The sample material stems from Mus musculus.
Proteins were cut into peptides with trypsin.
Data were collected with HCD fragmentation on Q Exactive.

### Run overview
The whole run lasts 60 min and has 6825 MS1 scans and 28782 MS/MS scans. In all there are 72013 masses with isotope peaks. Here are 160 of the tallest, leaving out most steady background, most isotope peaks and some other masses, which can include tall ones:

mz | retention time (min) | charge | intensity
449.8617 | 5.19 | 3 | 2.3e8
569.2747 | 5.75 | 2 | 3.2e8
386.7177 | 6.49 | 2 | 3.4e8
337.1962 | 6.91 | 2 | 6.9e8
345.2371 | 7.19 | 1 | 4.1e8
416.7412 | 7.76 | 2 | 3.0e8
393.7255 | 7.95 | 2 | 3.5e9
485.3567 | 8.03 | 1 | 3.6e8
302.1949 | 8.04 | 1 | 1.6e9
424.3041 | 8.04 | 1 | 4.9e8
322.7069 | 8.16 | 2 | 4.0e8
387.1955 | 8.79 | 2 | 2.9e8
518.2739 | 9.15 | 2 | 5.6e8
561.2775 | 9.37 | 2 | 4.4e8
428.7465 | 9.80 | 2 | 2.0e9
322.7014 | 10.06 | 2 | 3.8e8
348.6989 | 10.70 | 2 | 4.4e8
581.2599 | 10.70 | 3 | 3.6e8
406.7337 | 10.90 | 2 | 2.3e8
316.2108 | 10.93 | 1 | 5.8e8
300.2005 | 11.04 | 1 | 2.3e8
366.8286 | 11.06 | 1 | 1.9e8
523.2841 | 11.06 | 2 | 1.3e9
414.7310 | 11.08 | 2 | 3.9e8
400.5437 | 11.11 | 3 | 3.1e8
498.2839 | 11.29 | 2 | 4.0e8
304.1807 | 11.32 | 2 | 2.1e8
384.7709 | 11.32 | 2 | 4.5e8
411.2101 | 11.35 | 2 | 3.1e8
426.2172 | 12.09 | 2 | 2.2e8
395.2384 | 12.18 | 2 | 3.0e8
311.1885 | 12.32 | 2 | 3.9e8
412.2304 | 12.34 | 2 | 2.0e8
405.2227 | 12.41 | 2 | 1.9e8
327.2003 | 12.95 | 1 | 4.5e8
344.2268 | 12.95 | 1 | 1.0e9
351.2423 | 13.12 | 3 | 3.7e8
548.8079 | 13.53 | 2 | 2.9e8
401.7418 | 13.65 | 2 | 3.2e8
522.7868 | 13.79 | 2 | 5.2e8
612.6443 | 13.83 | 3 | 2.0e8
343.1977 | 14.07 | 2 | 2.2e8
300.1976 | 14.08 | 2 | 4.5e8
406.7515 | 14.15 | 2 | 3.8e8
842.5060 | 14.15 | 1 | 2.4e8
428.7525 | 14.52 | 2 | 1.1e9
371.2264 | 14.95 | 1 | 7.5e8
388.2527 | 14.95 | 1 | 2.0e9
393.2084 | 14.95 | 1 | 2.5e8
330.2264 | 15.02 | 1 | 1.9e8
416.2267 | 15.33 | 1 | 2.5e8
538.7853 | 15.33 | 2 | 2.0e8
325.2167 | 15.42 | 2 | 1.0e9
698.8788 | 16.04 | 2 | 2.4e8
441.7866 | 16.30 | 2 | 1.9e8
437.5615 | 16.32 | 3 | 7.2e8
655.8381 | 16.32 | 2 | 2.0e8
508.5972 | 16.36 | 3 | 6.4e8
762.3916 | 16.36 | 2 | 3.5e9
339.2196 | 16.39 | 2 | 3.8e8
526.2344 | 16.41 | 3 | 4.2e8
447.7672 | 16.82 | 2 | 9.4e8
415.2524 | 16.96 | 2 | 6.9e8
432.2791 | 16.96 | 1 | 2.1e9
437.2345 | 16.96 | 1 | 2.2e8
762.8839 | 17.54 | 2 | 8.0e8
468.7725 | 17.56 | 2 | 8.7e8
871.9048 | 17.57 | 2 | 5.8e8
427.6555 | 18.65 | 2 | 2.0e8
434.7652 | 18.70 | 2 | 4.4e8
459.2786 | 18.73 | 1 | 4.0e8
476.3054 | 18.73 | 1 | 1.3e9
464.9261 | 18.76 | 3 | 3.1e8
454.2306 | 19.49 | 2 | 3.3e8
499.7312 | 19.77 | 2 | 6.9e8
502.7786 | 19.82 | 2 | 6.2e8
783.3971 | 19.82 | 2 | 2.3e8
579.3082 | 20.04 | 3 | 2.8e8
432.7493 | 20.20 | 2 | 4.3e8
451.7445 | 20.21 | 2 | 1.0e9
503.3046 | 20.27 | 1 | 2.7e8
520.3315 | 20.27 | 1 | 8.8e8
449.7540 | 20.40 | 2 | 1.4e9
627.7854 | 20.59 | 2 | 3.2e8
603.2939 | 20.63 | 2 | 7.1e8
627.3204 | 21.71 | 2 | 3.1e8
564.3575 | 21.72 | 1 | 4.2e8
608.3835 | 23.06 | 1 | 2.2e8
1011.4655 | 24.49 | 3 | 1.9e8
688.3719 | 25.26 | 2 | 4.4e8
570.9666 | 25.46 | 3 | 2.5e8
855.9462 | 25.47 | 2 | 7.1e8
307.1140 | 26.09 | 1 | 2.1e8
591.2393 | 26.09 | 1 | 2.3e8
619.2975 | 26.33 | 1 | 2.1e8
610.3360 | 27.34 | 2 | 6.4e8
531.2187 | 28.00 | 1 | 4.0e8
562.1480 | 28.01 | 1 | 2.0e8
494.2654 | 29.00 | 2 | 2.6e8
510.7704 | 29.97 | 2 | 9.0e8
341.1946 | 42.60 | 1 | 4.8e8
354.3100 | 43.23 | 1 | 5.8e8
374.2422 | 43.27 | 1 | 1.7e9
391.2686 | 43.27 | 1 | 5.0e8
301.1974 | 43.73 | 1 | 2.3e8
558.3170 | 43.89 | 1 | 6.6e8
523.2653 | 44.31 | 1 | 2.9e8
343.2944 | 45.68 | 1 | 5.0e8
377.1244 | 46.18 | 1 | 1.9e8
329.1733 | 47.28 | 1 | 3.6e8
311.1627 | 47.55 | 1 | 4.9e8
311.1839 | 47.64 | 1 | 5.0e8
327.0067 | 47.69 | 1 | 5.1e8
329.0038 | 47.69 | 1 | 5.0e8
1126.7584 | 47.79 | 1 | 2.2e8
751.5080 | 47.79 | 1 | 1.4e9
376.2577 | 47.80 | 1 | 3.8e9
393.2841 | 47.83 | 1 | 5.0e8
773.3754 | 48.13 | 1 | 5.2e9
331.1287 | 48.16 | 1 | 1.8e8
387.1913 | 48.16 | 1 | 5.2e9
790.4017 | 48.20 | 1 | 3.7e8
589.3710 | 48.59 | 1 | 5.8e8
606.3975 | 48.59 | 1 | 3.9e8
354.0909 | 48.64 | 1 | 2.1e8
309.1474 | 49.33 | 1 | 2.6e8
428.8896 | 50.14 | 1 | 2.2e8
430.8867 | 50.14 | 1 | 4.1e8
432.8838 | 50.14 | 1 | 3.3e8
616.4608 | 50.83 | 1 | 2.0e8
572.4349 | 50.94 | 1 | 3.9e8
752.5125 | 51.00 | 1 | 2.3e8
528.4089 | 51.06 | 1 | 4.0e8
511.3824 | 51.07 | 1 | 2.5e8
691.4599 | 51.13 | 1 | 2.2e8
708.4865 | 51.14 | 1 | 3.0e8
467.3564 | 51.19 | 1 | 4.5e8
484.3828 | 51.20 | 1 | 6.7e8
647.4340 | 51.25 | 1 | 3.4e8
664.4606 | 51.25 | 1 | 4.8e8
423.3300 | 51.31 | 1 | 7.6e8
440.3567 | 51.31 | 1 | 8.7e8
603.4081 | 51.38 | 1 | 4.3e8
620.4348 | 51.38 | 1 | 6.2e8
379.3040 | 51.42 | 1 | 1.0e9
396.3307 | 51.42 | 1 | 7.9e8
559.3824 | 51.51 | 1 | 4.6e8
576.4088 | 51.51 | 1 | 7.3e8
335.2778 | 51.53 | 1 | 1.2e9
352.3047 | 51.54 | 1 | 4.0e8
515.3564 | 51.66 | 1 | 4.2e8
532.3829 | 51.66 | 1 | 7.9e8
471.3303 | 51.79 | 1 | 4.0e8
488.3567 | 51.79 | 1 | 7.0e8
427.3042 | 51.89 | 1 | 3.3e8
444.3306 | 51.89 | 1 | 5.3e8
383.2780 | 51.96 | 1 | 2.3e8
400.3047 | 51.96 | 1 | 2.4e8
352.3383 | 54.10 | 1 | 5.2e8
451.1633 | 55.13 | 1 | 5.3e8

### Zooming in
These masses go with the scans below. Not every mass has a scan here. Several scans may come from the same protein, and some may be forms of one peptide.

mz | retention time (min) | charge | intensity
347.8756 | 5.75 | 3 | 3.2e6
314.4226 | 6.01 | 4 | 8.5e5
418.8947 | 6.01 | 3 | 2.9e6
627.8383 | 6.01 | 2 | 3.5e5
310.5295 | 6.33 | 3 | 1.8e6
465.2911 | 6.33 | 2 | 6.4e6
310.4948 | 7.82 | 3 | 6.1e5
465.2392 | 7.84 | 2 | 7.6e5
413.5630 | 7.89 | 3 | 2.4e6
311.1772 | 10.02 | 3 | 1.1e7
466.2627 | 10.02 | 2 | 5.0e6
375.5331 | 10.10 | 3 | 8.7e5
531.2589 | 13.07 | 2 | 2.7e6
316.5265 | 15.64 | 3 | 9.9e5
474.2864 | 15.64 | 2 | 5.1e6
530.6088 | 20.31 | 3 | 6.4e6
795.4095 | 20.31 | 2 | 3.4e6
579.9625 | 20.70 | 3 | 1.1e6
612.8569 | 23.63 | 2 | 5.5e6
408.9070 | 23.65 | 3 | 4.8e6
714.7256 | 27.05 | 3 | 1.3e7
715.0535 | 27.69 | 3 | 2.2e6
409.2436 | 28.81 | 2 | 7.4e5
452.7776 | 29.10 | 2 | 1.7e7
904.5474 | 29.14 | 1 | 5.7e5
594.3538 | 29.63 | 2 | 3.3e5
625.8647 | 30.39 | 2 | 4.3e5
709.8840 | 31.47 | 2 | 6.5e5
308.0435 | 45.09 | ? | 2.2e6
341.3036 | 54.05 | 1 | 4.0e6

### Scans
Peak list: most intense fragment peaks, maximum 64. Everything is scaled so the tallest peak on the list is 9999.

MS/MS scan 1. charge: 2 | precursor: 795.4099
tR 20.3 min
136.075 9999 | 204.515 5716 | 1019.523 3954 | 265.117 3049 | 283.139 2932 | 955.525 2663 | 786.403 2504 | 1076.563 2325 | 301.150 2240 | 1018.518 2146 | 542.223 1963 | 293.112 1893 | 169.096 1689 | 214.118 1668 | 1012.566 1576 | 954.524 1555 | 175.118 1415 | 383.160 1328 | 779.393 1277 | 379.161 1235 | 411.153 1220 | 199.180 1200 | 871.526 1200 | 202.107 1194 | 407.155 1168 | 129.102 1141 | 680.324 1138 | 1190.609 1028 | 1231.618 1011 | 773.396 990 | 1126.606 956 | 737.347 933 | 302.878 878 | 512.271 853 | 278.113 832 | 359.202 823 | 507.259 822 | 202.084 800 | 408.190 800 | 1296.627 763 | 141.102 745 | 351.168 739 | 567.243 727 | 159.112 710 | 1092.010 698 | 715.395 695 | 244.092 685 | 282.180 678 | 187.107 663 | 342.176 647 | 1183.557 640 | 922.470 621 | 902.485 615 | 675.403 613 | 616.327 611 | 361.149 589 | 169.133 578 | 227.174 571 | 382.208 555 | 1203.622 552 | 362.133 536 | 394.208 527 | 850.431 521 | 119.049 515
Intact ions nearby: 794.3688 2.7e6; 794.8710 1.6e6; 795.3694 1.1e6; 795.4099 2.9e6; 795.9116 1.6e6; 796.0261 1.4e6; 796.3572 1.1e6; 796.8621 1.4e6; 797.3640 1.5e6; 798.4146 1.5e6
Plausible peptides: {"VNSVNPTVVLTDM(ox)GK": "99%"}
Source protein: Carbonyl reductase [NADPH] 2 (Cbr2, P08074)
Peak labels: 283.139 [b3-H2O]; 786.403 [p-H2O 2+]; 1076.563 [y10]; 301.150 [b3]; 214.118 [b2]; 1012.566 [y10-CH4SO]; 779.393 [y7]; 129.102 [y1-H2O]; 680.324 [y6]; 1190.609 [y11]; 1126.606 [y11-CH4SO]; 351.168 [y3]; 567.243 [y5]; 715.395 [y7-CH4SO]; 187.107 [y2-NH3]; 616.327 [y6-CH4SO]; 382.208 [b4-H2O]
Likely co-fragmented peptide: YEGGYPALTEVM(ox)NK (2+, m/z 794.37): 293.112 [b2]; 407.155 [b4]; 408.190 [y3]; 507.259 [y4]; 737.347 [y6]; 850.431 [y7]; 1018.518 [y9]

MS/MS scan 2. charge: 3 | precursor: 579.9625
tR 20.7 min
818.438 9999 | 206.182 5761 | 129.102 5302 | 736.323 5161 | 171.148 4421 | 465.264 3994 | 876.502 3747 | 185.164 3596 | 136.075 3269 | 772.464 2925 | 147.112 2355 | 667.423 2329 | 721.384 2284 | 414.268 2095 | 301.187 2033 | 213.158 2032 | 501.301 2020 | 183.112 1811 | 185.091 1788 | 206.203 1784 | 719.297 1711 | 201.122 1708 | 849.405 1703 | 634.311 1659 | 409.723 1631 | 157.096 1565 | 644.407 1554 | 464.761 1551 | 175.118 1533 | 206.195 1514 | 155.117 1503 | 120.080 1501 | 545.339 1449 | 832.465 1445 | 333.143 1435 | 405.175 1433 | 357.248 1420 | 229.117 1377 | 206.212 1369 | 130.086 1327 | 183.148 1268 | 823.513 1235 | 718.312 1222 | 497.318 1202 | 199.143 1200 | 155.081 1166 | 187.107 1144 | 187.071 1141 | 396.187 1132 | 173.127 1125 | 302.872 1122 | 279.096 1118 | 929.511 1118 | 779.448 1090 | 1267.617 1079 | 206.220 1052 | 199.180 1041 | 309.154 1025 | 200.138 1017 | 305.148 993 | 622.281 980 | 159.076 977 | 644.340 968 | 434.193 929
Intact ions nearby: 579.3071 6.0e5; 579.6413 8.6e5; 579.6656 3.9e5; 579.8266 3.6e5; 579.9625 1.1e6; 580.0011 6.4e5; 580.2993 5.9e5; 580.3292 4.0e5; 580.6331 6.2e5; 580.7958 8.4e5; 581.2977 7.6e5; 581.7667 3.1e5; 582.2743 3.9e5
Plausible peptides: {"SPPNPENIAPGYSGPLK": "99%"}
Source protein: Myozenin-2 (Myoz2, Q9JJW5)
Peak labels: 818.438 [y8]; 129.102 [y1-H2O]; 736.323 [b7]; 136.075 [immonium Y]; 147.112 [y1]; 721.384 [y7]; 414.268 [y4]; 501.301 [y5]; 185.091 [b2]; 719.297 [b7-NH3]; 849.405 [b8]; 409.723 [y8 2+]; 157.096 [a2]; 405.175 [internal PGYS]; 357.248 [y3]; 130.086 [y1-NH3]; 718.312 [b7-H2O]; 396.187 [b4]; 309.154 [internal PPN]; 622.281 [b6]

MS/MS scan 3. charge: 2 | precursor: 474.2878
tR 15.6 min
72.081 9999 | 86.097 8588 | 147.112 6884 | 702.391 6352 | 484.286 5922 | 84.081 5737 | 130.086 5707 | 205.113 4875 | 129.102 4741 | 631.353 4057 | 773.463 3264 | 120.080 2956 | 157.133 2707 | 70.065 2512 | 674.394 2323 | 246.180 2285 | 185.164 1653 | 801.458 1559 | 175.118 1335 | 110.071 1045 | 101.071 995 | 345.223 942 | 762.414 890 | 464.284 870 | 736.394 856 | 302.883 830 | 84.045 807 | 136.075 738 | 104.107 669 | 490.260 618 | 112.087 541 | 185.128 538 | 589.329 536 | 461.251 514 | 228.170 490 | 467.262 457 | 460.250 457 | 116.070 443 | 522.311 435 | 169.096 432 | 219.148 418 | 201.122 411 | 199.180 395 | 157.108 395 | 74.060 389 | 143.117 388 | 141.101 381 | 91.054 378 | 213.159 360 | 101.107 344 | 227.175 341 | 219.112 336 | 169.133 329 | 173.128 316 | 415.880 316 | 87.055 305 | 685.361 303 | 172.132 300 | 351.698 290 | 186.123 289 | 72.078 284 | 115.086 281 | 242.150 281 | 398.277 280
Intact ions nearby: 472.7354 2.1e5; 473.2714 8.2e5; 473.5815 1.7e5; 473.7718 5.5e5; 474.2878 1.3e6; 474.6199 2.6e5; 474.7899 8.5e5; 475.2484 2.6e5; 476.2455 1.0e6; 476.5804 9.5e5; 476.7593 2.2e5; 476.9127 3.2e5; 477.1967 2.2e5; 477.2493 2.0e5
Plausible peptides: {"RVIDFAVK": "90%"}
Source protein: Electron transfer flavoprotein subunit beta (Etfb, Q9DCW4)
Peak labels: 72.081 [immonium V]; 86.097 [immonium L/I]; 147.112 [y1]; 702.391 [b6]; 484.286 [b4]; 84.081 [immonium K-NH3]; 130.086 [y1-NH3]; 129.102 [y1-H2O]; 631.353 [b5]; 773.463 [a7]; 120.080 [immonium F]; 674.394 [a6]; 246.180 [y2]; 185.164 [internal VI-CO]; 801.458 [b7]; 464.284 [y4]; 112.087 [immonium R-NH3]; 228.170 [y2-H2O]; 467.262 [b4-NH3]; 213.159 [internal VI]; 101.107 [immonium K]; 219.112 [internal FA]; 685.361 [b6-NH3]; 351.698 [b6 2+]

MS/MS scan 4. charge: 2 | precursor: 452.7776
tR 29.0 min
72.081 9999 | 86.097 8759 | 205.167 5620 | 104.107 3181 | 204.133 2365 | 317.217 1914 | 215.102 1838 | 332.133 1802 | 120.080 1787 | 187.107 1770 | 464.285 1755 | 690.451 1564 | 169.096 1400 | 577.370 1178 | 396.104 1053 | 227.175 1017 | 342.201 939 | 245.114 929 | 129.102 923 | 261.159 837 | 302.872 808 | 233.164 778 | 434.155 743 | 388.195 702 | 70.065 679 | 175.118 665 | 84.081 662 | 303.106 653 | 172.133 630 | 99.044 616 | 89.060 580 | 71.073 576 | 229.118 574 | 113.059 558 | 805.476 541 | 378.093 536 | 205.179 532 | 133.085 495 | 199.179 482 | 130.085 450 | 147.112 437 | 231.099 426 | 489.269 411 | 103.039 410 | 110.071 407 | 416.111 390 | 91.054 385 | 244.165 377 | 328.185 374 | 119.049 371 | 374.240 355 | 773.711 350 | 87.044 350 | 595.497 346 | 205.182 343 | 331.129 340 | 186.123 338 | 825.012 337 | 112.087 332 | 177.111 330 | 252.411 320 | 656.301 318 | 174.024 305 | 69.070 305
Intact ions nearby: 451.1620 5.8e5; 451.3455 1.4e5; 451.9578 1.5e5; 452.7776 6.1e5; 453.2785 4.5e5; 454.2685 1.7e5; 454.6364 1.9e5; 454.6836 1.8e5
Plausible peptides: {"VDLLFLGK": "99%"}
Source protein: Electron transfer flavoprotein subunit beta (Etfb, Q9DCW4)
Peak labels: 72.081 [immonium V]; 86.097 [immonium L/I]; 204.133 [y2]; 317.217 [y3]; 215.102 [b2]; 120.080 [immonium F]; 187.107 [a2]; 464.285 [y4]; 690.451 [y6]; 577.370 [y5]; 227.175 [internal LL]; 342.201 [internal DLL]; 129.102 [y1-H2O]; 261.159 [internal LF]; 233.164 [internal LF-CO]; 84.081 [immonium K-NH3]; 229.118 [internal DL]; 805.476 [y7]; 199.179 [internal LL-CO]; 130.085 [y1-NH3]; 147.112 [y1]; 489.269 [internal DLLF]; 328.185 [b3]; 374.240 [internal LLF]; 186.123 [y2-H2O]

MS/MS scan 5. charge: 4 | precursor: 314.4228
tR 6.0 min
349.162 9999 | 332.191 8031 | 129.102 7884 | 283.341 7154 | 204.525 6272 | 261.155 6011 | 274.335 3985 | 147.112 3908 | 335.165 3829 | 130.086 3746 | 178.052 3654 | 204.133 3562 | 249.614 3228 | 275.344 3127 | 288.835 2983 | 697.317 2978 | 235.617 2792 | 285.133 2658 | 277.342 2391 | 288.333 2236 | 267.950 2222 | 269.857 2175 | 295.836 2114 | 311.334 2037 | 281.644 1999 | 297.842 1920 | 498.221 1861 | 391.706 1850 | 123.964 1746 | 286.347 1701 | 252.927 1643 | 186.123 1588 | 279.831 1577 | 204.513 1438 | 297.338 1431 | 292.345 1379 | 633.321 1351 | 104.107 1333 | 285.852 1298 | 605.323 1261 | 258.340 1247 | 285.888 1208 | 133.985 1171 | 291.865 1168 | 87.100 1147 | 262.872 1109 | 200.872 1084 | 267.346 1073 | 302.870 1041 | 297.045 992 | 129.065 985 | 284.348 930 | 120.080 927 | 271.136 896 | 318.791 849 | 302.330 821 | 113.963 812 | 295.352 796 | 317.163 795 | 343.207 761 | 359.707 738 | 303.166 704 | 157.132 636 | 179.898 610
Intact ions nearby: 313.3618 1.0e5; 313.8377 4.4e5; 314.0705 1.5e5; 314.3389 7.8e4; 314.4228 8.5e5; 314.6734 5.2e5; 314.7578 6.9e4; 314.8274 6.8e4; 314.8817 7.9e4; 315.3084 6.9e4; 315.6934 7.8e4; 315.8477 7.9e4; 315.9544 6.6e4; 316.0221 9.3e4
Plausible peptides: {"RM(ox)GHAGAIIAGGK": "99%"}
Source protein: Succinate--CoA ligase [ADP/GDP-forming] subunit alpha, mitochondrial (Suclg1, Q9WUM5)
Peak labels: 349.162 [b7 2+]; 332.191 [y4]; 129.102 [y1-H2O]; 261.155 [y3]; 147.112 [y1]; 130.086 [y1-NH3]; 204.133 [y2]; 249.614 [b4 2+]; 697.317 [b7]; 285.133 [b5 2+]; 498.221 [b4]; 186.123 [y2-H2O]; 633.321 [b7-CH4SO]

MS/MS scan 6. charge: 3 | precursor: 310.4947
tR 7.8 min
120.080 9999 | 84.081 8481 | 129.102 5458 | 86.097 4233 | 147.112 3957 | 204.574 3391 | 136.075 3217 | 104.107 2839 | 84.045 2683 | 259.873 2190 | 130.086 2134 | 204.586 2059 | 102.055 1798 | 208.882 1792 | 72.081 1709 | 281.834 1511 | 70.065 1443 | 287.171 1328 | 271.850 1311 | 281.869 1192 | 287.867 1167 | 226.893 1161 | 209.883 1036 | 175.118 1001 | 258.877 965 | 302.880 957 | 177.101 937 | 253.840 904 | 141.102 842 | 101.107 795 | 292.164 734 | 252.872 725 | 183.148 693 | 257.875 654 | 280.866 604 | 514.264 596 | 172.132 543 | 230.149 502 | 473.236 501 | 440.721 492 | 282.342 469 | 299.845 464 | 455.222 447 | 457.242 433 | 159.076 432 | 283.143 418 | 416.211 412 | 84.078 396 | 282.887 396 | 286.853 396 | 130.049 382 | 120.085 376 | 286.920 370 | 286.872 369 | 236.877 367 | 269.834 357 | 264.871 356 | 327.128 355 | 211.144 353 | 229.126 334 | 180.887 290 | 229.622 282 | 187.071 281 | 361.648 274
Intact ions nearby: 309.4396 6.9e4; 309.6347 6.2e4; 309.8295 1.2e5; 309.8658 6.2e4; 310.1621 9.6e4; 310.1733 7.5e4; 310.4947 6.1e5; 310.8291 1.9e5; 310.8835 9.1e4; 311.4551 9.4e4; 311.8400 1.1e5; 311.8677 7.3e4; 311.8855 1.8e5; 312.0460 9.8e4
Plausible peptides: {"KTGEGFYK": "98%"}
Source protein: Hydroxyacyl-coenzyme A dehydrogenase, mitochondrial (Hadh, Q61425)
Peak labels: 120.080 [immonium F]; 84.081 [immonium K-NH3]; 129.102 [y1-H2O]; 147.112 [y1]; 136.075 [immonium Y]; 84.045 [immonium E-H2O]; 130.086 [y1-NH3]; 102.055 [immonium E]; 287.171 [b3]; 101.107 [a1]; 292.164 [y2-H2O]; 514.264 [y4]; 230.149 [b2]; 473.236 [b5]; 455.222 [b5-H2O]; 457.242 [y3]; 416.211 [b4]; 229.126 [y3 2+]

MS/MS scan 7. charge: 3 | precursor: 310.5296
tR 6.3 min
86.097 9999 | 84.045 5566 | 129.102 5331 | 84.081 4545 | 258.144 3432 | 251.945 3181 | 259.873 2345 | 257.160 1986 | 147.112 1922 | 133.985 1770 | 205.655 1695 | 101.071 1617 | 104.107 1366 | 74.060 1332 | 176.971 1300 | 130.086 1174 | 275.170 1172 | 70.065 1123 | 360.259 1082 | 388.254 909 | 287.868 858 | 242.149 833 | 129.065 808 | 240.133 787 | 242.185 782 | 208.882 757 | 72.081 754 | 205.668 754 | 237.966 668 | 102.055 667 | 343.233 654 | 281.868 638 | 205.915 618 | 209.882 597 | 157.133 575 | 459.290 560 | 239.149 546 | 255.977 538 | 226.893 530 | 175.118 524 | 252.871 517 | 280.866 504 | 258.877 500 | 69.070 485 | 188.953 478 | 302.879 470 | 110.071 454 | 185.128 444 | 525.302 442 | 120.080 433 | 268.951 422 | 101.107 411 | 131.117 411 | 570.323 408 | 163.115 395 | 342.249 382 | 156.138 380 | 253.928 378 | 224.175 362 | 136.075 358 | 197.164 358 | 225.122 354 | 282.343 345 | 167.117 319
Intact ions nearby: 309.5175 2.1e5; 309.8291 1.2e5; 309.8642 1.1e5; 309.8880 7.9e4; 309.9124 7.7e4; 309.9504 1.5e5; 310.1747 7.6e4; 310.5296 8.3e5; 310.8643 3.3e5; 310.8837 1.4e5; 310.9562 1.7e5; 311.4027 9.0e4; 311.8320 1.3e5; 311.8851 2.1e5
Plausible peptides: {"KLTQAIQK": "99%"}
Source protein: Small ribosomal subunit protein mS40 (Mrps18b, Q99N84)
Peak labels: 86.097 [immonium L/I]; 84.045 [immonium Q-NH3]; 129.102 [y1-H2O]; 84.081 [immonium K-NH3]; 258.144 [y2-NH3]; 257.160 [y2-H2O]; 147.112 [y1]; 101.071 [immonium Q]; 74.060 [y1 2+]; 130.086 [y1-NH3]; 275.170 [y2]; 388.254 [y3]; 242.185 [b2]; 343.233 [b3]; 459.290 [y4]; 525.302 [b5-NH3]; 101.107 [a1]; 570.323 [y5-NH3]; 163.115 [b3-H2O 2+]; 224.175 [b2-H2O]

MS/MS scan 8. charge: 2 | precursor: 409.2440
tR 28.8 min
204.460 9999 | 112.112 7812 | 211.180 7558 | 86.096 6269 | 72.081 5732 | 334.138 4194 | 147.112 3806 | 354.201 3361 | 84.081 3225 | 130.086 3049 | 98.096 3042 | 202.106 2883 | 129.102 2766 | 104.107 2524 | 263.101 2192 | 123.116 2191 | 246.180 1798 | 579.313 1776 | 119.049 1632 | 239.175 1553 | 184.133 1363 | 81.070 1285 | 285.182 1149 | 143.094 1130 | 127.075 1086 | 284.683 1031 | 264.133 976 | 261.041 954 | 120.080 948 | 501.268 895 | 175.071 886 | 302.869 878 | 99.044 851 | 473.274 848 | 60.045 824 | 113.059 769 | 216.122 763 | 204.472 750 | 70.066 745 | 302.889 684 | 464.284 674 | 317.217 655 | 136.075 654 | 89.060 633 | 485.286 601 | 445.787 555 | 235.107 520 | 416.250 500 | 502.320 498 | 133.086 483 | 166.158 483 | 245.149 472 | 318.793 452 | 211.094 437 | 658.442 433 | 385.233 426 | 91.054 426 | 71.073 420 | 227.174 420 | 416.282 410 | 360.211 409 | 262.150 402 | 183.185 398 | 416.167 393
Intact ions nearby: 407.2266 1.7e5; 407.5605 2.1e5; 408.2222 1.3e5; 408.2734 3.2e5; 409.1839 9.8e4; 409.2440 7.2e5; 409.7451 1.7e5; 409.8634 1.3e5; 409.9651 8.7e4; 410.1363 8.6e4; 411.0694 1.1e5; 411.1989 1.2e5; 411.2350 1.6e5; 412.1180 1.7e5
Compared with scan 3, the neutral mass is about 130.09 Da lighter. Recurring here: scan 3's y1, y2 and y4. Moved by the same mass: scan 3's b4 to 354.201 (b3 here), b5 to 501.268 (b4 here).
Plausible peptides: {"(+26)-VIDFAVK": "85%"}
Source protein: Electron transfer flavoprotein subunit beta (Etfb, Q9DCW4)
Peak labels: 211.180 [a2]; 86.096 [immonium L/I]; 72.081 [immonium V]; 334.138 [internal DFA]; 147.112 [y1]; 354.201 [b3]; 84.081 [immonium K-NH3]; 130.086 [y1-NH3]; 98.096 [a1]; 129.102 [y1-H2O]; 246.180 [y2]; 579.313 [y5]; 239.175 [b2]; 120.080 [immonium F]; 501.268 [b4]; 473.274 [a4]; 464.284 [y4]; 317.217 [y3]

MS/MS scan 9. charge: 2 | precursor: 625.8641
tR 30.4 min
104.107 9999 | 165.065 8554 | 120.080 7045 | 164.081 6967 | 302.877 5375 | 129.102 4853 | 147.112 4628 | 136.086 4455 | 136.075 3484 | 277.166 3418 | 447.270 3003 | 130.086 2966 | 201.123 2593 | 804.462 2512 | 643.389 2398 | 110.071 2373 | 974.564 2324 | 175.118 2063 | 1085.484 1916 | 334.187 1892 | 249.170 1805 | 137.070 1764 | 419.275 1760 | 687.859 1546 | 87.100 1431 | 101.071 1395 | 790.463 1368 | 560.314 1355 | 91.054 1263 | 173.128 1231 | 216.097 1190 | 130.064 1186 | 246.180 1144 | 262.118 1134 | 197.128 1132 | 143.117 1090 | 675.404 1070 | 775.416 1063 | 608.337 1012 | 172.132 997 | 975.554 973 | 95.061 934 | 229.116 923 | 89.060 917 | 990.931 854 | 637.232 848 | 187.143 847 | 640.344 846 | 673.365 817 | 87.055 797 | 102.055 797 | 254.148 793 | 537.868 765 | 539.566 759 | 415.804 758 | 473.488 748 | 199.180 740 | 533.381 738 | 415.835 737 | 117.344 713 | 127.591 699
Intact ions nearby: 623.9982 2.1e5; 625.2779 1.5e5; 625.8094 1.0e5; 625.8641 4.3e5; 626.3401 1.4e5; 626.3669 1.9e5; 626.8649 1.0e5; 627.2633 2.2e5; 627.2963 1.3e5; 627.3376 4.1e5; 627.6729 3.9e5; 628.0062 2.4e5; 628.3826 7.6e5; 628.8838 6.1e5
Plausible peptides: {"(+26)-HLGLPVFNTVK": "85%"}
Source protein: Succinate--CoA ligase [ADP/GDP-forming] subunit alpha, mitochondrial (Suclg1, Q9WUM5)
Peak labels: 120.080 [immonium F]; 164.081 [b1]; 129.102 [y1-H2O]; 147.112 [y1]; 136.086 [a1]; 277.166 [b2]; 447.270 [b4]; 130.086 [y1-NH3]; 804.462 [y7]; 643.389 [b6]; 110.071 [immonium H]; 974.564 [y9]; 334.187 [b3]; 249.170 [a2]; 419.275 [a4]; 790.463 [b7]; 246.180 [y2]; 608.337 [y5]; 87.055 [immonium N]

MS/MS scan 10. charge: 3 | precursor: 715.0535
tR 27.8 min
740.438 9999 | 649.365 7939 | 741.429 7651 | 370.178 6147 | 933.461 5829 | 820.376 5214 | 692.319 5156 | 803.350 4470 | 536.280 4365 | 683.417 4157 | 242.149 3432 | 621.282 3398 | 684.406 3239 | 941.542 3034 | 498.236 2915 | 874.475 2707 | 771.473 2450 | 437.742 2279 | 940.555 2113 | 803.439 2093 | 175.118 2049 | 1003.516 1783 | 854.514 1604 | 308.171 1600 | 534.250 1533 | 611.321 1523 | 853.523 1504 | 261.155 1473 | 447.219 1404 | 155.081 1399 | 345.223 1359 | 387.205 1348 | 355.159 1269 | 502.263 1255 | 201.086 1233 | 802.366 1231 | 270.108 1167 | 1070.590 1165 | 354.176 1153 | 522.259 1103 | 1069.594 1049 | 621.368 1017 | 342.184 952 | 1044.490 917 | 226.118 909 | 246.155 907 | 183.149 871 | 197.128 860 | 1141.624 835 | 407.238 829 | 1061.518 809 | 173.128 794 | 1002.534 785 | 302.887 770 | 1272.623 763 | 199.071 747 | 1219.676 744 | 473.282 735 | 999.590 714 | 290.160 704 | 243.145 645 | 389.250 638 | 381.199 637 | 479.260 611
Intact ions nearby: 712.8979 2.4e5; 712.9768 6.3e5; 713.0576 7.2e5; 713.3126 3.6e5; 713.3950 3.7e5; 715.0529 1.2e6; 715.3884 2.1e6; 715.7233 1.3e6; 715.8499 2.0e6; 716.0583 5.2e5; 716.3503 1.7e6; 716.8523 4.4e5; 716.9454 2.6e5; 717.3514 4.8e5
Plausible peptides: {"GIHVEIPGAQ(deam)AESLGPLQVAR": "90%"}
Source protein: Electron transfer flavoprotein subunit beta (Etfb, Q9DCW4)
Peak labels: 740.438 [y7]; 649.365 [b6]; 536.280 [b5]; 683.417 [y6]; 874.475 [b9]; 437.742 [b9 2+]; 940.555 [y9]; 803.439 [b8]; 175.118 [y1]; 1003.516 [b10]; 308.171 [b3]; 853.523 [y8]; 345.223 [y3]; 355.159 [internal PGAQ(deam)]; 502.263 [b10 2+]; 1070.590 [y10 isotope]; 1069.594 [y10]; 621.368 [a6]; 226.118 [internal PGA]; 246.155 [y2]; 407.238 [b4]; 1272.623 [b13-H2O]; 473.282 [y4]; 290.160 [b3-H2O]; 479.260 [internal IHVE]

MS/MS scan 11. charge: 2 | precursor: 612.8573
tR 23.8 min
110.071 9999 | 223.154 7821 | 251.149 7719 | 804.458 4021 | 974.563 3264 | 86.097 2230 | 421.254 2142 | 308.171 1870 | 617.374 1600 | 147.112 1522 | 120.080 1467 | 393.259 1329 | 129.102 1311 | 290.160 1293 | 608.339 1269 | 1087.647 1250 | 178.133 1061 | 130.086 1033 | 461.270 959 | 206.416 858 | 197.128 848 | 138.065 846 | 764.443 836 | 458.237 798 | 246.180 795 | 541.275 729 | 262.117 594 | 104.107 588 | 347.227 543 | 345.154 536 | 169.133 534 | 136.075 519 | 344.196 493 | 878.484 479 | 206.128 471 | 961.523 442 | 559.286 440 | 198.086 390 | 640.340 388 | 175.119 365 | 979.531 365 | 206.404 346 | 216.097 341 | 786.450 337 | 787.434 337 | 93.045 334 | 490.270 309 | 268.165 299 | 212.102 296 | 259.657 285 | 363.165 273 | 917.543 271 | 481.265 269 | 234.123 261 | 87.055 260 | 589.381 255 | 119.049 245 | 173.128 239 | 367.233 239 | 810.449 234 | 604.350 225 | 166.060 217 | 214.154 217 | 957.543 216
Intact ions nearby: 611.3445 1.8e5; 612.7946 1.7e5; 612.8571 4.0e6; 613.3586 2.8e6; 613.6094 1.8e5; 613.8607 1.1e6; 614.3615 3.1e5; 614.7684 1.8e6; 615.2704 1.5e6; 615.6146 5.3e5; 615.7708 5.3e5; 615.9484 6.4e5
Relative to scan 9, the neutral mass is about 26.01 Da lighter. The peaks in common include that scan's y1, y2, y5, y7 and y9. Shifted by that mass: scan 9's b2 to 251.149, b3 to 308.171, b4 to 421.254, b6 to 617.374, b7 to 764.443.
Plausible peptides: {"HLGLPVFNTVK": "99%"}
Source protein: Succinate--CoA ligase [ADP/GDP-forming] subunit alpha, mitochondrial (Suclg1, Q9WUM5)
Peak labels: 110.071 [immonium H]; 223.154 [a2]; 251.149 [b2]; 804.458 [y7]; 974.563 [y9]; 86.097 [immonium L/I]; 421.254 [b4]; 308.171 [b3]; 617.374 [b6]; 147.112 [y1]; 120.080 [immonium F]; 393.259 [a4]; 129.102 [y1-H2O]; 290.160 [b3-H2O]; 608.339 [y5]; 1087.647 [y10]; 130.086 [y1-NH3]; 461.270 [y4]; 197.128 [internal PV]; 764.443 [b7]; 458.237 [internal PVFN]; 246.180 [y2]; 262.117 [internal FN]; 347.227 [y3]; 345.154 [internal FNT-H2O]; 169.133 [internal PV-CO]; 344.196 [internal PVF]; 878.484 [b8]; 961.523 [b9-H2O]; 559.286 [internal PVFNT]; 198.086 [internal NT-H2O]; 979.531 [b9]; 216.097 [internal NT]; 786.450 [y7-H2O]; 787.434 [y7-NH3]; 490.270 [b9 2+]; 268.165 [internal GLP]; 259.657 [b5 2+]; 363.165 [internal FNT]; 917.543 [y8]; 481.265 [b9-H2O 2+]; 234.123 [internal FN-CO]; 87.055 [immonium N]; 589.381 [a6]; 367.233 [internal GLPV]; 957.543 [y9-NH3]

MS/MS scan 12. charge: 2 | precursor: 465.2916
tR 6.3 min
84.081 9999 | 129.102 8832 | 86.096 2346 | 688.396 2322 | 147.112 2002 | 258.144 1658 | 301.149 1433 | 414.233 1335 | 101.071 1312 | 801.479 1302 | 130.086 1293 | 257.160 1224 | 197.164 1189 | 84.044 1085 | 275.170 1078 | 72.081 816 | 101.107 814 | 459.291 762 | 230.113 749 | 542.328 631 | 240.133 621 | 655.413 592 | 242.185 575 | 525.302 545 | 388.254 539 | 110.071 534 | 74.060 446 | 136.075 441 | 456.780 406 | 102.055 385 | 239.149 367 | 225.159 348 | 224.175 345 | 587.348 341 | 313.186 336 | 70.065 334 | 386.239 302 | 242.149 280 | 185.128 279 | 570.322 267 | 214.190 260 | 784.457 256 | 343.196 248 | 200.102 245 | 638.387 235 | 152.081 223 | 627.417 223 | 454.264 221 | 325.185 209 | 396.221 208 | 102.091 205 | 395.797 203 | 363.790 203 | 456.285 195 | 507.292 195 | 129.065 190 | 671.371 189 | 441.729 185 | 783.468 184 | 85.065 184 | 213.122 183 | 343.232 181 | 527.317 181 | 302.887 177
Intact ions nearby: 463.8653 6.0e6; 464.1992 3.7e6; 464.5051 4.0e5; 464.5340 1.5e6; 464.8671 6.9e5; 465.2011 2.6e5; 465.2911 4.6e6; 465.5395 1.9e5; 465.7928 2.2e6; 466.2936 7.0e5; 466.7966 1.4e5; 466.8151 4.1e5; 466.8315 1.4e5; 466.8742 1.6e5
The same neutral mass as scan 7, at another charge and at about the same time. Recurring here: that scan's b2, b3, y1, y2, y3 and y4.
Plausible peptides: {"KLTQAIQK": "99%"}
Source protein: Small ribosomal subunit protein mS40 (Mrps18b, Q99N84)
Peak labels: 84.081 [immonium K-NH3]; 129.102 [y1-H2O]; 86.096 [immonium L/I]; 688.396 [y6]; 147.112 [y1]; 258.144 [y2-NH3]; 301.149 [internal TQA]; 414.233 [internal LTQA]; 101.071 [immonium Q]; 801.479 [y7]; 130.086 [y1-NH3]; 257.160 [y2-H2O]; 84.044 [immonium Q-NH3]; 275.170 [y2]; 101.107 [a1]; 459.291 [y4]; 542.328 [b5]; 655.413 [b6]; 242.185 [b2]; 525.302 [b5-NH3]; 388.254 [y3]; 74.060 [immonium T]; 456.780 [p-NH3 2+]; 225.159 [b2-NH3]; 224.175 [b2-H2O]; 587.348 [y5]; 313.186 [internal QAI]; 570.322 [y5-NH3]; 214.190 [a2]; 784.457 [y7-NH3]; 343.196 [internal LTQ]; 638.387 [b6-NH3]; 627.417 [a6]; 454.264 [b4-NH3]; 325.185 [internal LTQ-H2O]; 456.285 [p-H2O 2+]; 671.371 [y6-NH3]; 783.468 [b7]; 343.232 [b3]

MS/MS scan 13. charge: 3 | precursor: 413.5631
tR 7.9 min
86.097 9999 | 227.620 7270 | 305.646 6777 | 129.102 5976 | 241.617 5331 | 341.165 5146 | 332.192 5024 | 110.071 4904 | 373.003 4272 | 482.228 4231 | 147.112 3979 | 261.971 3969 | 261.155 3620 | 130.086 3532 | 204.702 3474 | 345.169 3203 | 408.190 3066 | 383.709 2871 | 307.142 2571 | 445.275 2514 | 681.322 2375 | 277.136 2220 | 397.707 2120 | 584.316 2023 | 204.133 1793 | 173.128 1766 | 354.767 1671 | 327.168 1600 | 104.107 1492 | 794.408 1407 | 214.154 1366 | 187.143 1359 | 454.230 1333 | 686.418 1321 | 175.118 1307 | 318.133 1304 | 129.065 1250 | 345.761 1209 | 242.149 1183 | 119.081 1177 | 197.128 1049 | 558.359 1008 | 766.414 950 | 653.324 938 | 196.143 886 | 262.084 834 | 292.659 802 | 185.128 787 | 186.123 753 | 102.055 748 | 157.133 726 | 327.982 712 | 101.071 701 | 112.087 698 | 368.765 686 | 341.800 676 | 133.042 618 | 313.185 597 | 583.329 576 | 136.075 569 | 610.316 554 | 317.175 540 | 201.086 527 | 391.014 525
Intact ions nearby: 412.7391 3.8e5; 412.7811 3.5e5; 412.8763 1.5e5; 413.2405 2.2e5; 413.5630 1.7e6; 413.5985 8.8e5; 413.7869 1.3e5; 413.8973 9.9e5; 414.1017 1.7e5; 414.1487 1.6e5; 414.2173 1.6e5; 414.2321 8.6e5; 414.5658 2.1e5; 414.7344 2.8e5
Against scan 5, this peptide measures about 15.99 Da lighter. Recurring here: that scan's y1, y2, y3 and y4. Shifted by that mass, divided by the ion's charge: scan 5's b4 to 482.228, b4 2+ to 241.617, b5 2+ to 277.136, b7 to 681.322, b7 2+ to 341.165.
Plausible peptides: {"RMGHAGAIIAGGK": "99%"}
Source protein: Succinate--CoA ligase [ADP/GDP-forming] subunit alpha, mitochondrial (Suclg1, Q9WUM5)
Peak labels: 86.097 [immonium L/I]; 305.646 [b6 2+]; 129.102 [y1-H2O]; 241.617 [b4 2+]; 341.165 [b7 2+]; 332.192 [y4]; 110.071 [immonium H]; 482.228 [b4]; 147.112 [y1]; 261.155 [y3]; 130.086 [y1-NH3]; 345.169 [b3]; 445.275 [y5]; 681.322 [b7]; 277.136 [b5 2+]; 397.707 [b8 2+]; 204.133 [y2]; 794.408 [b8]; 454.230 [a4]; 686.418 [y8]; 129.065 [internal AG]; 242.149 [internal GAI]; 558.359 [y6]; 766.414 [a8]; 653.324 [a7]; 185.128 [internal AI]; 186.123 [y2-H2O]; 157.133 [internal AI-CO]; 101.071 [internal AG-CO]; 112.087 [immonium R-NH3]; 313.185 [internal AGAI]; 317.175 [a3]

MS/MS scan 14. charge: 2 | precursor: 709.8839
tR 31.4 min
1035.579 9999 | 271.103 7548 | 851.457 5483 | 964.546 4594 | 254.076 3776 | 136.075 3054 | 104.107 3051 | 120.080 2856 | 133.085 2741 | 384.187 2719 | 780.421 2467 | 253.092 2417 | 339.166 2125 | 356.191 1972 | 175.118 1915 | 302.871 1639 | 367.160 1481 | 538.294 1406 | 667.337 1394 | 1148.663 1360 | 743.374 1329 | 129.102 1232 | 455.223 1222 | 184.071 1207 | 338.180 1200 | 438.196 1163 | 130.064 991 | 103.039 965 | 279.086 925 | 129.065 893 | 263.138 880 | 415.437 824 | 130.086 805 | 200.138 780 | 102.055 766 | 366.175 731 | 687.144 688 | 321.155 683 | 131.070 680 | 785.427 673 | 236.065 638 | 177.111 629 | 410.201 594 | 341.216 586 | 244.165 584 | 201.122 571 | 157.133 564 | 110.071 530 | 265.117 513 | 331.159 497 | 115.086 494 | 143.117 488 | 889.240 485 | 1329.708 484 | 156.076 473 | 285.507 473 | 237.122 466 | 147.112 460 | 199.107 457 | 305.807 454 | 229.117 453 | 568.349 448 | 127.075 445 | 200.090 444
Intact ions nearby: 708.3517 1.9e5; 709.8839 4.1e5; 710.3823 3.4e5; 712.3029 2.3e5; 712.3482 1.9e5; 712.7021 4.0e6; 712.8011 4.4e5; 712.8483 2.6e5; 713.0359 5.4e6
Plausible peptides: {"(ac)-NNIALALEVTYR": "40%"}
Source protein: ATP synthase peripheral stalk subunit b, mitochondrial (Atp5pb, Q9CQQ7), if the peptide is right
Peak labels: 1035.579 [y9]; 271.103 [b2]; 851.457 [y7]; 964.546 [y8]; 254.076 [b2-NH3]; 136.075 [immonium Y]; 384.187 [b3]; 780.421 [y6]; 253.092 [b2-H2O]; 356.191 [a3]; 175.118 [y1]; 367.160 [b3-NH3]; 538.294 [y4]; 667.337 [y5]; 1148.663 [y10]; 455.223 [b4]; 338.180 [y2]; 438.196 [b4-NH3]; 129.065 [a1]; 102.055 [immonium E]; 366.175 [b3-H2O]; 321.155 [y2-NH3]; 201.122 [internal VT]; 265.117 [internal TY]; 237.122 [internal TY-CO]; 229.117 [internal EV]

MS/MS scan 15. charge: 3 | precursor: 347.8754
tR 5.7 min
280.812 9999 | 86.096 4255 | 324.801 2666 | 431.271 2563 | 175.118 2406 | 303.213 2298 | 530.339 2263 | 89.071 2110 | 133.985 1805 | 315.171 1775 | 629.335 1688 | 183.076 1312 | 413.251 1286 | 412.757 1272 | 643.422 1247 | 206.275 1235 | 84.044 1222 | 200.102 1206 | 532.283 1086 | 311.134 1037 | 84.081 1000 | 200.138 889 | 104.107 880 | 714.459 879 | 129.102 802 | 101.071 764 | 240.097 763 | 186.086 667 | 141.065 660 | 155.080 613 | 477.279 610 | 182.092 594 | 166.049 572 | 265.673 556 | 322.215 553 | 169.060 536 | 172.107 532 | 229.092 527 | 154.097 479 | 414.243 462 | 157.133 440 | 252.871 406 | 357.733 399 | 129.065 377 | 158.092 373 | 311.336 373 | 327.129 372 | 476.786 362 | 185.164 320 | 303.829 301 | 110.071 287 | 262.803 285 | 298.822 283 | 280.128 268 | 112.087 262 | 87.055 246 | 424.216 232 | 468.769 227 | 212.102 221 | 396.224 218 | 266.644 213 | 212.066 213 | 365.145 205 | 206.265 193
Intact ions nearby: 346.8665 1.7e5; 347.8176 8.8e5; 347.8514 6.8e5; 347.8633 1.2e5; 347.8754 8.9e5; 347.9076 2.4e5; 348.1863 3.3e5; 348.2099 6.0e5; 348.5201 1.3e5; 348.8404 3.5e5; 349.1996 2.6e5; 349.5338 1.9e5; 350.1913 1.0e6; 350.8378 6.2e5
Plausible peptides: {"AQQALVQKR": "99%"}
Source protein: ATP synthase peripheral stalk subunit b, mitochondrial (Atp5pb, Q9CQQ7)
Peak labels: 86.096 [immonium L/I]; 431.271 [y3]; 175.118 [y1]; 303.213 [y2]; 530.339 [y4]; 183.076 [b2-NH3]; 413.251 [y7-NH3 2+]; 643.422 [y5]; 84.044 [immonium Q-NH3]; 200.102 [b2]; 311.134 [b3-NH3]; 84.081 [immonium K-NH3]; 714.459 [y6]; 101.071 [immonium Q]; 477.279 [y8-NH3 2+]; 182.092 [b2-H2O]; 265.673 [y4 2+]; 322.215 [y5 2+]; 172.107 [a2]; 414.243 [y3-NH3]; 357.733 [y6 2+]; 158.092 [y1-NH3]; 112.087 [immonium R-NH3]

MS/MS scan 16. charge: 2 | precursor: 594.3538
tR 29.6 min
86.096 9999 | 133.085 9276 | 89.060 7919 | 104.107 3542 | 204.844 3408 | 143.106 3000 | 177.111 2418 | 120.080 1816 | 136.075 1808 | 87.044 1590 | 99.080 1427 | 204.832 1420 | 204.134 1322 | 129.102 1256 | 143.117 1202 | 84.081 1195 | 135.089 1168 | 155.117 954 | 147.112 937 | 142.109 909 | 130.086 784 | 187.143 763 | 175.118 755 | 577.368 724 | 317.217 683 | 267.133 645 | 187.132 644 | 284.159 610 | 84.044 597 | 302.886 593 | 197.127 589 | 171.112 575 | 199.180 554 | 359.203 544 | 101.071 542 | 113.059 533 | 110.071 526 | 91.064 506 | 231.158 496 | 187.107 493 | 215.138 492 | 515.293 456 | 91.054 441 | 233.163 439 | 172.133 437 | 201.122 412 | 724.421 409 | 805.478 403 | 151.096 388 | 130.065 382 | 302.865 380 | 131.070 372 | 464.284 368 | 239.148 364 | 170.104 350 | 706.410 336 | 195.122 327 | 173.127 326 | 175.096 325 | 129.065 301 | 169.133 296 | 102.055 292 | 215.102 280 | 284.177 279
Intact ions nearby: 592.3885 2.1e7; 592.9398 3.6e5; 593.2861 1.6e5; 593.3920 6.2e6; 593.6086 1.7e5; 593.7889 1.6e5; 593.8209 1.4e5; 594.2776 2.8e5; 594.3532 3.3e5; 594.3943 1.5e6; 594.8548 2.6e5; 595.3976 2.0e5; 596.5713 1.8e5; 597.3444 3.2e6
Against scan 4, the neutral mass is about 283.15 Da heavier. Recurring here: scan 4's y1, y2, y3, y4, y5 and y7.
Plausible peptides: {"(+26)-EKVDLLFLGK": "65%"}
Source protein: Electron transfer flavoprotein subunit beta (Etfb, Q9DCW4), if the peptide is right
Peak labels: 86.096 [immonium L/I]; 120.080 [immonium F]; 204.134 [y2]; 129.102 [y1-H2O]; 84.081 [immonium K-NH3]; 147.112 [y1]; 130.086 [y1-NH3]; 577.368 [y5]; 317.217 [y3]; 267.133 [b2-NH3]; 284.159 [b2]; 84.044 [immonium E-H2O]; 187.107 [y2-NH3]; 724.421 [b6]; 805.478 [y7]; 464.284 [y4]; 706.410 [b6-H2O]; 102.055 [immonium E]

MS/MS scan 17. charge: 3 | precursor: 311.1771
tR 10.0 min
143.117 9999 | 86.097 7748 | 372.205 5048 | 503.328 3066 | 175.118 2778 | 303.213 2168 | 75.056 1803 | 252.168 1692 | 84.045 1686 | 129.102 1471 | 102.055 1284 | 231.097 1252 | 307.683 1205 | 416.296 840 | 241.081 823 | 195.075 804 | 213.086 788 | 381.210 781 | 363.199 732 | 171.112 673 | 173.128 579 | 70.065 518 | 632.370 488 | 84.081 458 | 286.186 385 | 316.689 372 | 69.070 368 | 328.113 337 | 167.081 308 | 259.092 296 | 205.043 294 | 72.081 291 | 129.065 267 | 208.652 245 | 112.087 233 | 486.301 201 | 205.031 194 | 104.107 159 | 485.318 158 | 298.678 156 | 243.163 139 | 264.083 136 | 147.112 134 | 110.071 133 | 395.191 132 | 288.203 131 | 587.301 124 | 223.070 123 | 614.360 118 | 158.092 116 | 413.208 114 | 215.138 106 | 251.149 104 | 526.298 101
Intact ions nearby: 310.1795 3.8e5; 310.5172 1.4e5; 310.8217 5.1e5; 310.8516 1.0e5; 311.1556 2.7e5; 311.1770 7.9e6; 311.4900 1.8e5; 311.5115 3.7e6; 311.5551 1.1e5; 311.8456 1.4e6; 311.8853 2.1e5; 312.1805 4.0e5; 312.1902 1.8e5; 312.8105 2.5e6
Plausible peptides: {"GIEESLKR": "99%"}
Source protein: Hydroxyacyl-coenzyme A dehydrogenase, mitochondrial (Hadh, Q61425)
Peak labels: 143.117 [a2]; 86.097 [immonium L/I]; 372.205 [y6-H2O 2+]; 503.328 [y4]; 175.118 [y1]; 303.213 [y2]; 252.168 [y4 2+]; 84.045 [immonium E-H2O]; 102.055 [immonium E]; 231.097 [internal EE-CO]; 307.683 [y5-H2O 2+]; 416.296 [y3]; 241.081 [internal EE-H2O]; 381.210 [y6 2+]; 171.112 [b2]; 632.370 [y5]; 84.081 [immonium K-NH3]; 286.186 [y2-NH3]; 316.689 [y5 2+]; 259.092 [internal EE]; 208.652 [y3 2+]; 112.087 [immonium R-NH3]; 486.301 [y4-NH3]; 485.318 [y4-H2O]; 243.163 [y4-H2O 2+]; 614.360 [y5-H2O]; 158.092 [y1-NH3]

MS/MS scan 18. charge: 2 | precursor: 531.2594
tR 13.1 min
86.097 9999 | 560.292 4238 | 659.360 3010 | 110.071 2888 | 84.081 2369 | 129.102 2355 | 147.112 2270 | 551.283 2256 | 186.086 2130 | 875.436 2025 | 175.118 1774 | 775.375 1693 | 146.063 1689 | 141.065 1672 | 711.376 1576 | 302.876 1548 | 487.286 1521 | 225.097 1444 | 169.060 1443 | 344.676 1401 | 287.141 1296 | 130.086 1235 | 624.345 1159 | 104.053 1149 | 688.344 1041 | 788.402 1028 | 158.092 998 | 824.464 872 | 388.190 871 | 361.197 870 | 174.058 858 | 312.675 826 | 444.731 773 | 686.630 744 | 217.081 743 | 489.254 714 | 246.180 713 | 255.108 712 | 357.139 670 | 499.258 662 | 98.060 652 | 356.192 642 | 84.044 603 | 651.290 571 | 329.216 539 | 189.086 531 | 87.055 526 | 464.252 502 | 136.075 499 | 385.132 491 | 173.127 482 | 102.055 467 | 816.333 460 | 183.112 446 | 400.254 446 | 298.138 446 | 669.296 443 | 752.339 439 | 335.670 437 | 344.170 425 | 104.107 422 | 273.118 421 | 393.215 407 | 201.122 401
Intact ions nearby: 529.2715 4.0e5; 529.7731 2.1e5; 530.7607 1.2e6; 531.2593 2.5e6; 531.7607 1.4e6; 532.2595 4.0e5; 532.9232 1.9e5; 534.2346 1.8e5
Plausible peptides: {"(ac)-MLSHSAM(ox)VK": "99%"}
Source protein: Myozenin-2 (Myoz2, Q9JJW5)
Peak labels: 86.097 [immonium L/I]; 110.071 [immonium H]; 84.081 [immonium K-NH3]; 129.102 [y1-H2O]; 147.112 [y1]; 551.283 [y5]; 775.375 [y7]; 146.063 [a1]; 711.376 [y7-CH4SO]; 487.286 [y5-CH4SO]; 225.097 [internal SH]; 344.676 [y6 2+]; 287.141 [b2]; 130.086 [y1-NH3]; 624.345 [y6-CH4SO]; 104.053 [immonium M]; 688.344 [y6]; 824.464 [y8-CH4SO]; 388.190 [y7 2+]; 174.058 [b1]; 312.675 [y6-CH4SO 2+]; 444.731 [y8 2+]; 246.180 [y2]; 499.258 [p-CH4SO 2+]; 356.192 [y7-CH4SO 2+]; 651.290 [b6-H2O]; 329.216 [y3-CH4SO]; 464.252 [y4]; 173.127 [internal LS-CO]; 816.333 [b7]; 183.112 [internal LS-H2O]; 400.254 [y4-CH4SO]; 669.296 [b6]; 752.339 [b7-CH4SO]; 335.670 [y6-H2O 2+]; 393.215 [y3]; 201.122 [internal LS]

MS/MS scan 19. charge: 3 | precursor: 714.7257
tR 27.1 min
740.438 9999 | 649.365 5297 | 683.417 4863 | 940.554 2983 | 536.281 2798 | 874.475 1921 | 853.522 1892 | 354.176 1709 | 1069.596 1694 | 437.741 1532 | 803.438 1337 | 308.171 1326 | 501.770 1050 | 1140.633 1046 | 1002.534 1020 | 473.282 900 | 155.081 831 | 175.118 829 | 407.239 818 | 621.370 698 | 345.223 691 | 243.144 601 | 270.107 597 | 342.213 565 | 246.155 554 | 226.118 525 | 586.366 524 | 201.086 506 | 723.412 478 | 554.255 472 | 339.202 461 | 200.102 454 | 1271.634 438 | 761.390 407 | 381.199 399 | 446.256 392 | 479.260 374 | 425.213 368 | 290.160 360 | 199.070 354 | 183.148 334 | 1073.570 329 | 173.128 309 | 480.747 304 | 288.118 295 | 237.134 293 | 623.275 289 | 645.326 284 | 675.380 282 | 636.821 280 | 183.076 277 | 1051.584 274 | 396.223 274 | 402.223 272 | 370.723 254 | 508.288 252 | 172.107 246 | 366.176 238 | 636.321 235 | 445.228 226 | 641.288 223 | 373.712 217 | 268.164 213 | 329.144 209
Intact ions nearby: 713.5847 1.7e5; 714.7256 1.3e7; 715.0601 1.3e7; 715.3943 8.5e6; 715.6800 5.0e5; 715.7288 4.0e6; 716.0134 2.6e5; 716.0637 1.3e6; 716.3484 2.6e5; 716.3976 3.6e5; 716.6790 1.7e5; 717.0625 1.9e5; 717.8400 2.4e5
Relative to scan 10, this peptide measures about 0.98 Da lighter. The peaks in common include scan 10's y2, y3, y4, y6, y7, y8, y9 and y10. Moved by the same mass, divided by the ion's charge: that scan's b10 to 1002.534, b10 2+ to 501.770.
Plausible peptides: {"GIHVEIPGAQAESLGPLQVAR": "99%"}
Source protein: Electron transfer flavoprotein subunit beta (Etfb, Q9DCW4)
Peak labels: 740.438 [y7]; 649.365 [b6]; 683.417 [y6]; 940.554 [y9]; 536.281 [b5]; 874.475 [b9]; 853.522 [y8]; 354.176 [internal PGAQ]; 1069.596 [y10]; 437.741 [b9 2+]; 803.438 [b8]; 308.171 [b3]; 501.770 [b10 2+]; 1140.633 [y11]; 1002.534 [b10]; 473.282 [y4]; 155.081 [internal PG]; 175.118 [y1]; 407.239 [b4]; 621.370 [a6]; 345.223 [y3]; 270.107 [internal AES-H2O]; 342.213 [y6 2+]; 246.155 [y2]; 226.118 [internal PGA]; 586.366 [y5]; 201.086 [internal AE]; 723.412 [y7-NH3]; 554.255 [internal PGAQAE]; 339.202 [internal PLQ]; 200.102 [internal AQ]; 1271.634 [b13-H2O]; 479.260 [internal IHVE]; 425.213 [internal PGAQA]; 290.160 [b3-H2O]; 1073.570 [b11]; 288.118 [internal AES]; 237.134 [internal HV]; 645.326 [b13 2+]; 636.821 [b13-H2O 2+ isotope]; 183.076 [internal AE-H2O]; 1051.584 [y10-H2O]; 396.223 [internal GPLQ]; 402.223 [b8 2+]; 370.723 [y7 2+]; 508.288 [a5]; 172.107 [internal AQ-CO]; 366.176 [internal HVE]; 636.321 [b13-H2O 2+]; 373.712 [b7 2+]; 268.164 [internal IPG]; 329.144 [internal QAE]

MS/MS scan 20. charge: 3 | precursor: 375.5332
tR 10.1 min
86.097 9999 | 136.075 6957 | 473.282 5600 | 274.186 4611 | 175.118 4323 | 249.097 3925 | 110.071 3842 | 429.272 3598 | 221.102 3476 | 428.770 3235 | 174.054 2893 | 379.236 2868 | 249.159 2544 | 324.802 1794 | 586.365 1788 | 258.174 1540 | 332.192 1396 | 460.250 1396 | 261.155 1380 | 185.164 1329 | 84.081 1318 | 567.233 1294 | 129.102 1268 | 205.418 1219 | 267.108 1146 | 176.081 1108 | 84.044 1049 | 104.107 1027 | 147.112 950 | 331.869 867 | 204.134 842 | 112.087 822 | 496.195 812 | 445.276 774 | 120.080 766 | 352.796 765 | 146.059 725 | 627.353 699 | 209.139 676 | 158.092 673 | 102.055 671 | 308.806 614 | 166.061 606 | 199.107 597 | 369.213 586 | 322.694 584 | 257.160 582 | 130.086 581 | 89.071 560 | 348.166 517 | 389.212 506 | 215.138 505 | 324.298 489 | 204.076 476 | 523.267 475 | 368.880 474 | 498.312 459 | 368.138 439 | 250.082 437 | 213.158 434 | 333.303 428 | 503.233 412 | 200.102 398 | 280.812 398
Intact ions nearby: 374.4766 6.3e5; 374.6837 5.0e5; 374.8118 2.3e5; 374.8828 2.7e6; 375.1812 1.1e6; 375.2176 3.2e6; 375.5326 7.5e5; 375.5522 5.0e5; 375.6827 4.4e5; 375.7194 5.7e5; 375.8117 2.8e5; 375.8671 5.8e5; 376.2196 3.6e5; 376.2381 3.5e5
Compared with scan 13, the neutral mass is about 114.09 Da lighter. Shared peaks include that scan's y1, y2, y3, y4 and y5. Moved by the same mass: that scan's b4 to 368.138 (b3 here), b7 to 567.233 (b6 here).
Plausible peptides: {"(ac)-MGHAGAIIAGGK": "65%"}
Source protein: Succinate--CoA ligase [ADP/GDP-forming] subunit alpha, mitochondrial (Suclg1, Q9WUM5), if the peptide is right
Peak labels: 86.097 [immonium L/I]; 110.071 [immonium H]; 332.192 [y4]; 261.155 [y3]; 84.081 [immonium K-NH3]; 567.233 [b6]; 129.102 [y1-H2O]; 147.112 [y1]; 204.134 [y2]; 496.195 [b5]; 445.276 [y5]; 130.086 [y1-NH3]; 368.138 [b3]; 200.102 [internal AGA]

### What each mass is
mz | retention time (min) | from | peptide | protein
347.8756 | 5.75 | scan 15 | AQQALVQKR | Atp5pb
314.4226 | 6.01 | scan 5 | RM(ox)GHAGAIIAGGK | Suclg1
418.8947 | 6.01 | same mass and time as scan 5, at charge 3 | RM(ox)GHAGAIIAGGK | Suclg1
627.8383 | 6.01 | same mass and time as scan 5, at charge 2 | RM(ox)GHAGAIIAGGK | Suclg1
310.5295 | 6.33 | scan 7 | KLTQAIQK | Mrps18b
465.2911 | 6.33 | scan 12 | KLTQAIQK | Mrps18b
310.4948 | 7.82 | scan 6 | KTGEGFYK | Hadh
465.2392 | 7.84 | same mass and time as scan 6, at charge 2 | KTGEGFYK | Hadh
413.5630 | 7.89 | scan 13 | RMGHAGAIIAGGK | Suclg1
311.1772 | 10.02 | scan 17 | GIEESLKR | Hadh
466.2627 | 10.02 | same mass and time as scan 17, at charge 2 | GIEESLKR | Hadh
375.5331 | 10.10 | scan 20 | (ac)-MGHAGAIIAGGK (uncertain) | Suclg1, if the peptide is right
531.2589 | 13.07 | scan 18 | (ac)-MLSHSAM(ox)VK | Myoz2
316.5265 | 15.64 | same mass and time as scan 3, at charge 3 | RVIDFAVK | Etfb
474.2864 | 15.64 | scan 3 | RVIDFAVK | Etfb
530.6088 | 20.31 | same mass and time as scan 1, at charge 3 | VNSVNPTVVLTDM(ox)GK | Cbr2
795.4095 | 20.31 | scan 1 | VNSVNPTVVLTDM(ox)GK | Cbr2
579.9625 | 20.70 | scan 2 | SPPNPENIAPGYSGPLK | Myoz2
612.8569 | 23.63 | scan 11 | HLGLPVFNTVK | Suclg1
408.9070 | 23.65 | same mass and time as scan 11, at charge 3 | HLGLPVFNTVK | Suclg1
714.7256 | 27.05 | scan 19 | GIHVEIPGAQAESLGPLQVAR | Etfb
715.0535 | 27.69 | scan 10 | GIHVEIPGAQ(deam)AESLGPLQVAR | Etfb
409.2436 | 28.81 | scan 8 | (+26)-VIDFAVK | Etfb
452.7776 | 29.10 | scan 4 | VDLLFLGK | Etfb
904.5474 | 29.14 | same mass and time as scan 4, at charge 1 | VDLLFLGK | Etfb
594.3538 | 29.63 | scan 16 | (+26)-EKVDLLFLGK (uncertain) | Etfb, if the peptide is right
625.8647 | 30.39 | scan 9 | (+26)-HLGLPVFNTVK | Suclg1
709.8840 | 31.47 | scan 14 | (ac)-NNIALALEVTYR (only a guess) | Atp5pb, if the peptide is right
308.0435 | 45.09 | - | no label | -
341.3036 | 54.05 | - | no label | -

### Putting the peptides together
- Scans 2 and 18: 2 peptides of Myozenin-2 (Myoz2, Q9JJW5). These scans cover residues 1-9 and 116-132 of its 264 residues.
- Scans 3, 4, 8, 10 and 19: 4 peptides of Electron transfer flavoprotein subunit beta (Etfb, Q9DCW4). These scans cover residues 12-19, 86-106 and 117-124 of its 255 residues. Scan 16 may belong here too.
- Scans 5, 9, 11 and 13: 2 peptides of Succinate--CoA ligase [ADP/GDP-forming] subunit alpha, mitochondrial (Suclg1, Q9WUM5). These scans cover residues 95-105 and 296-308 of its 346 residues. Scan 20 may belong here too.
- Scans 6 and 17: 2 peptides of Hydroxyacyl-coenzyme A dehydrogenase, mitochondrial (Hadh, Q61425). These scans cover residues 69-76 and 305-312 of its 314 residues.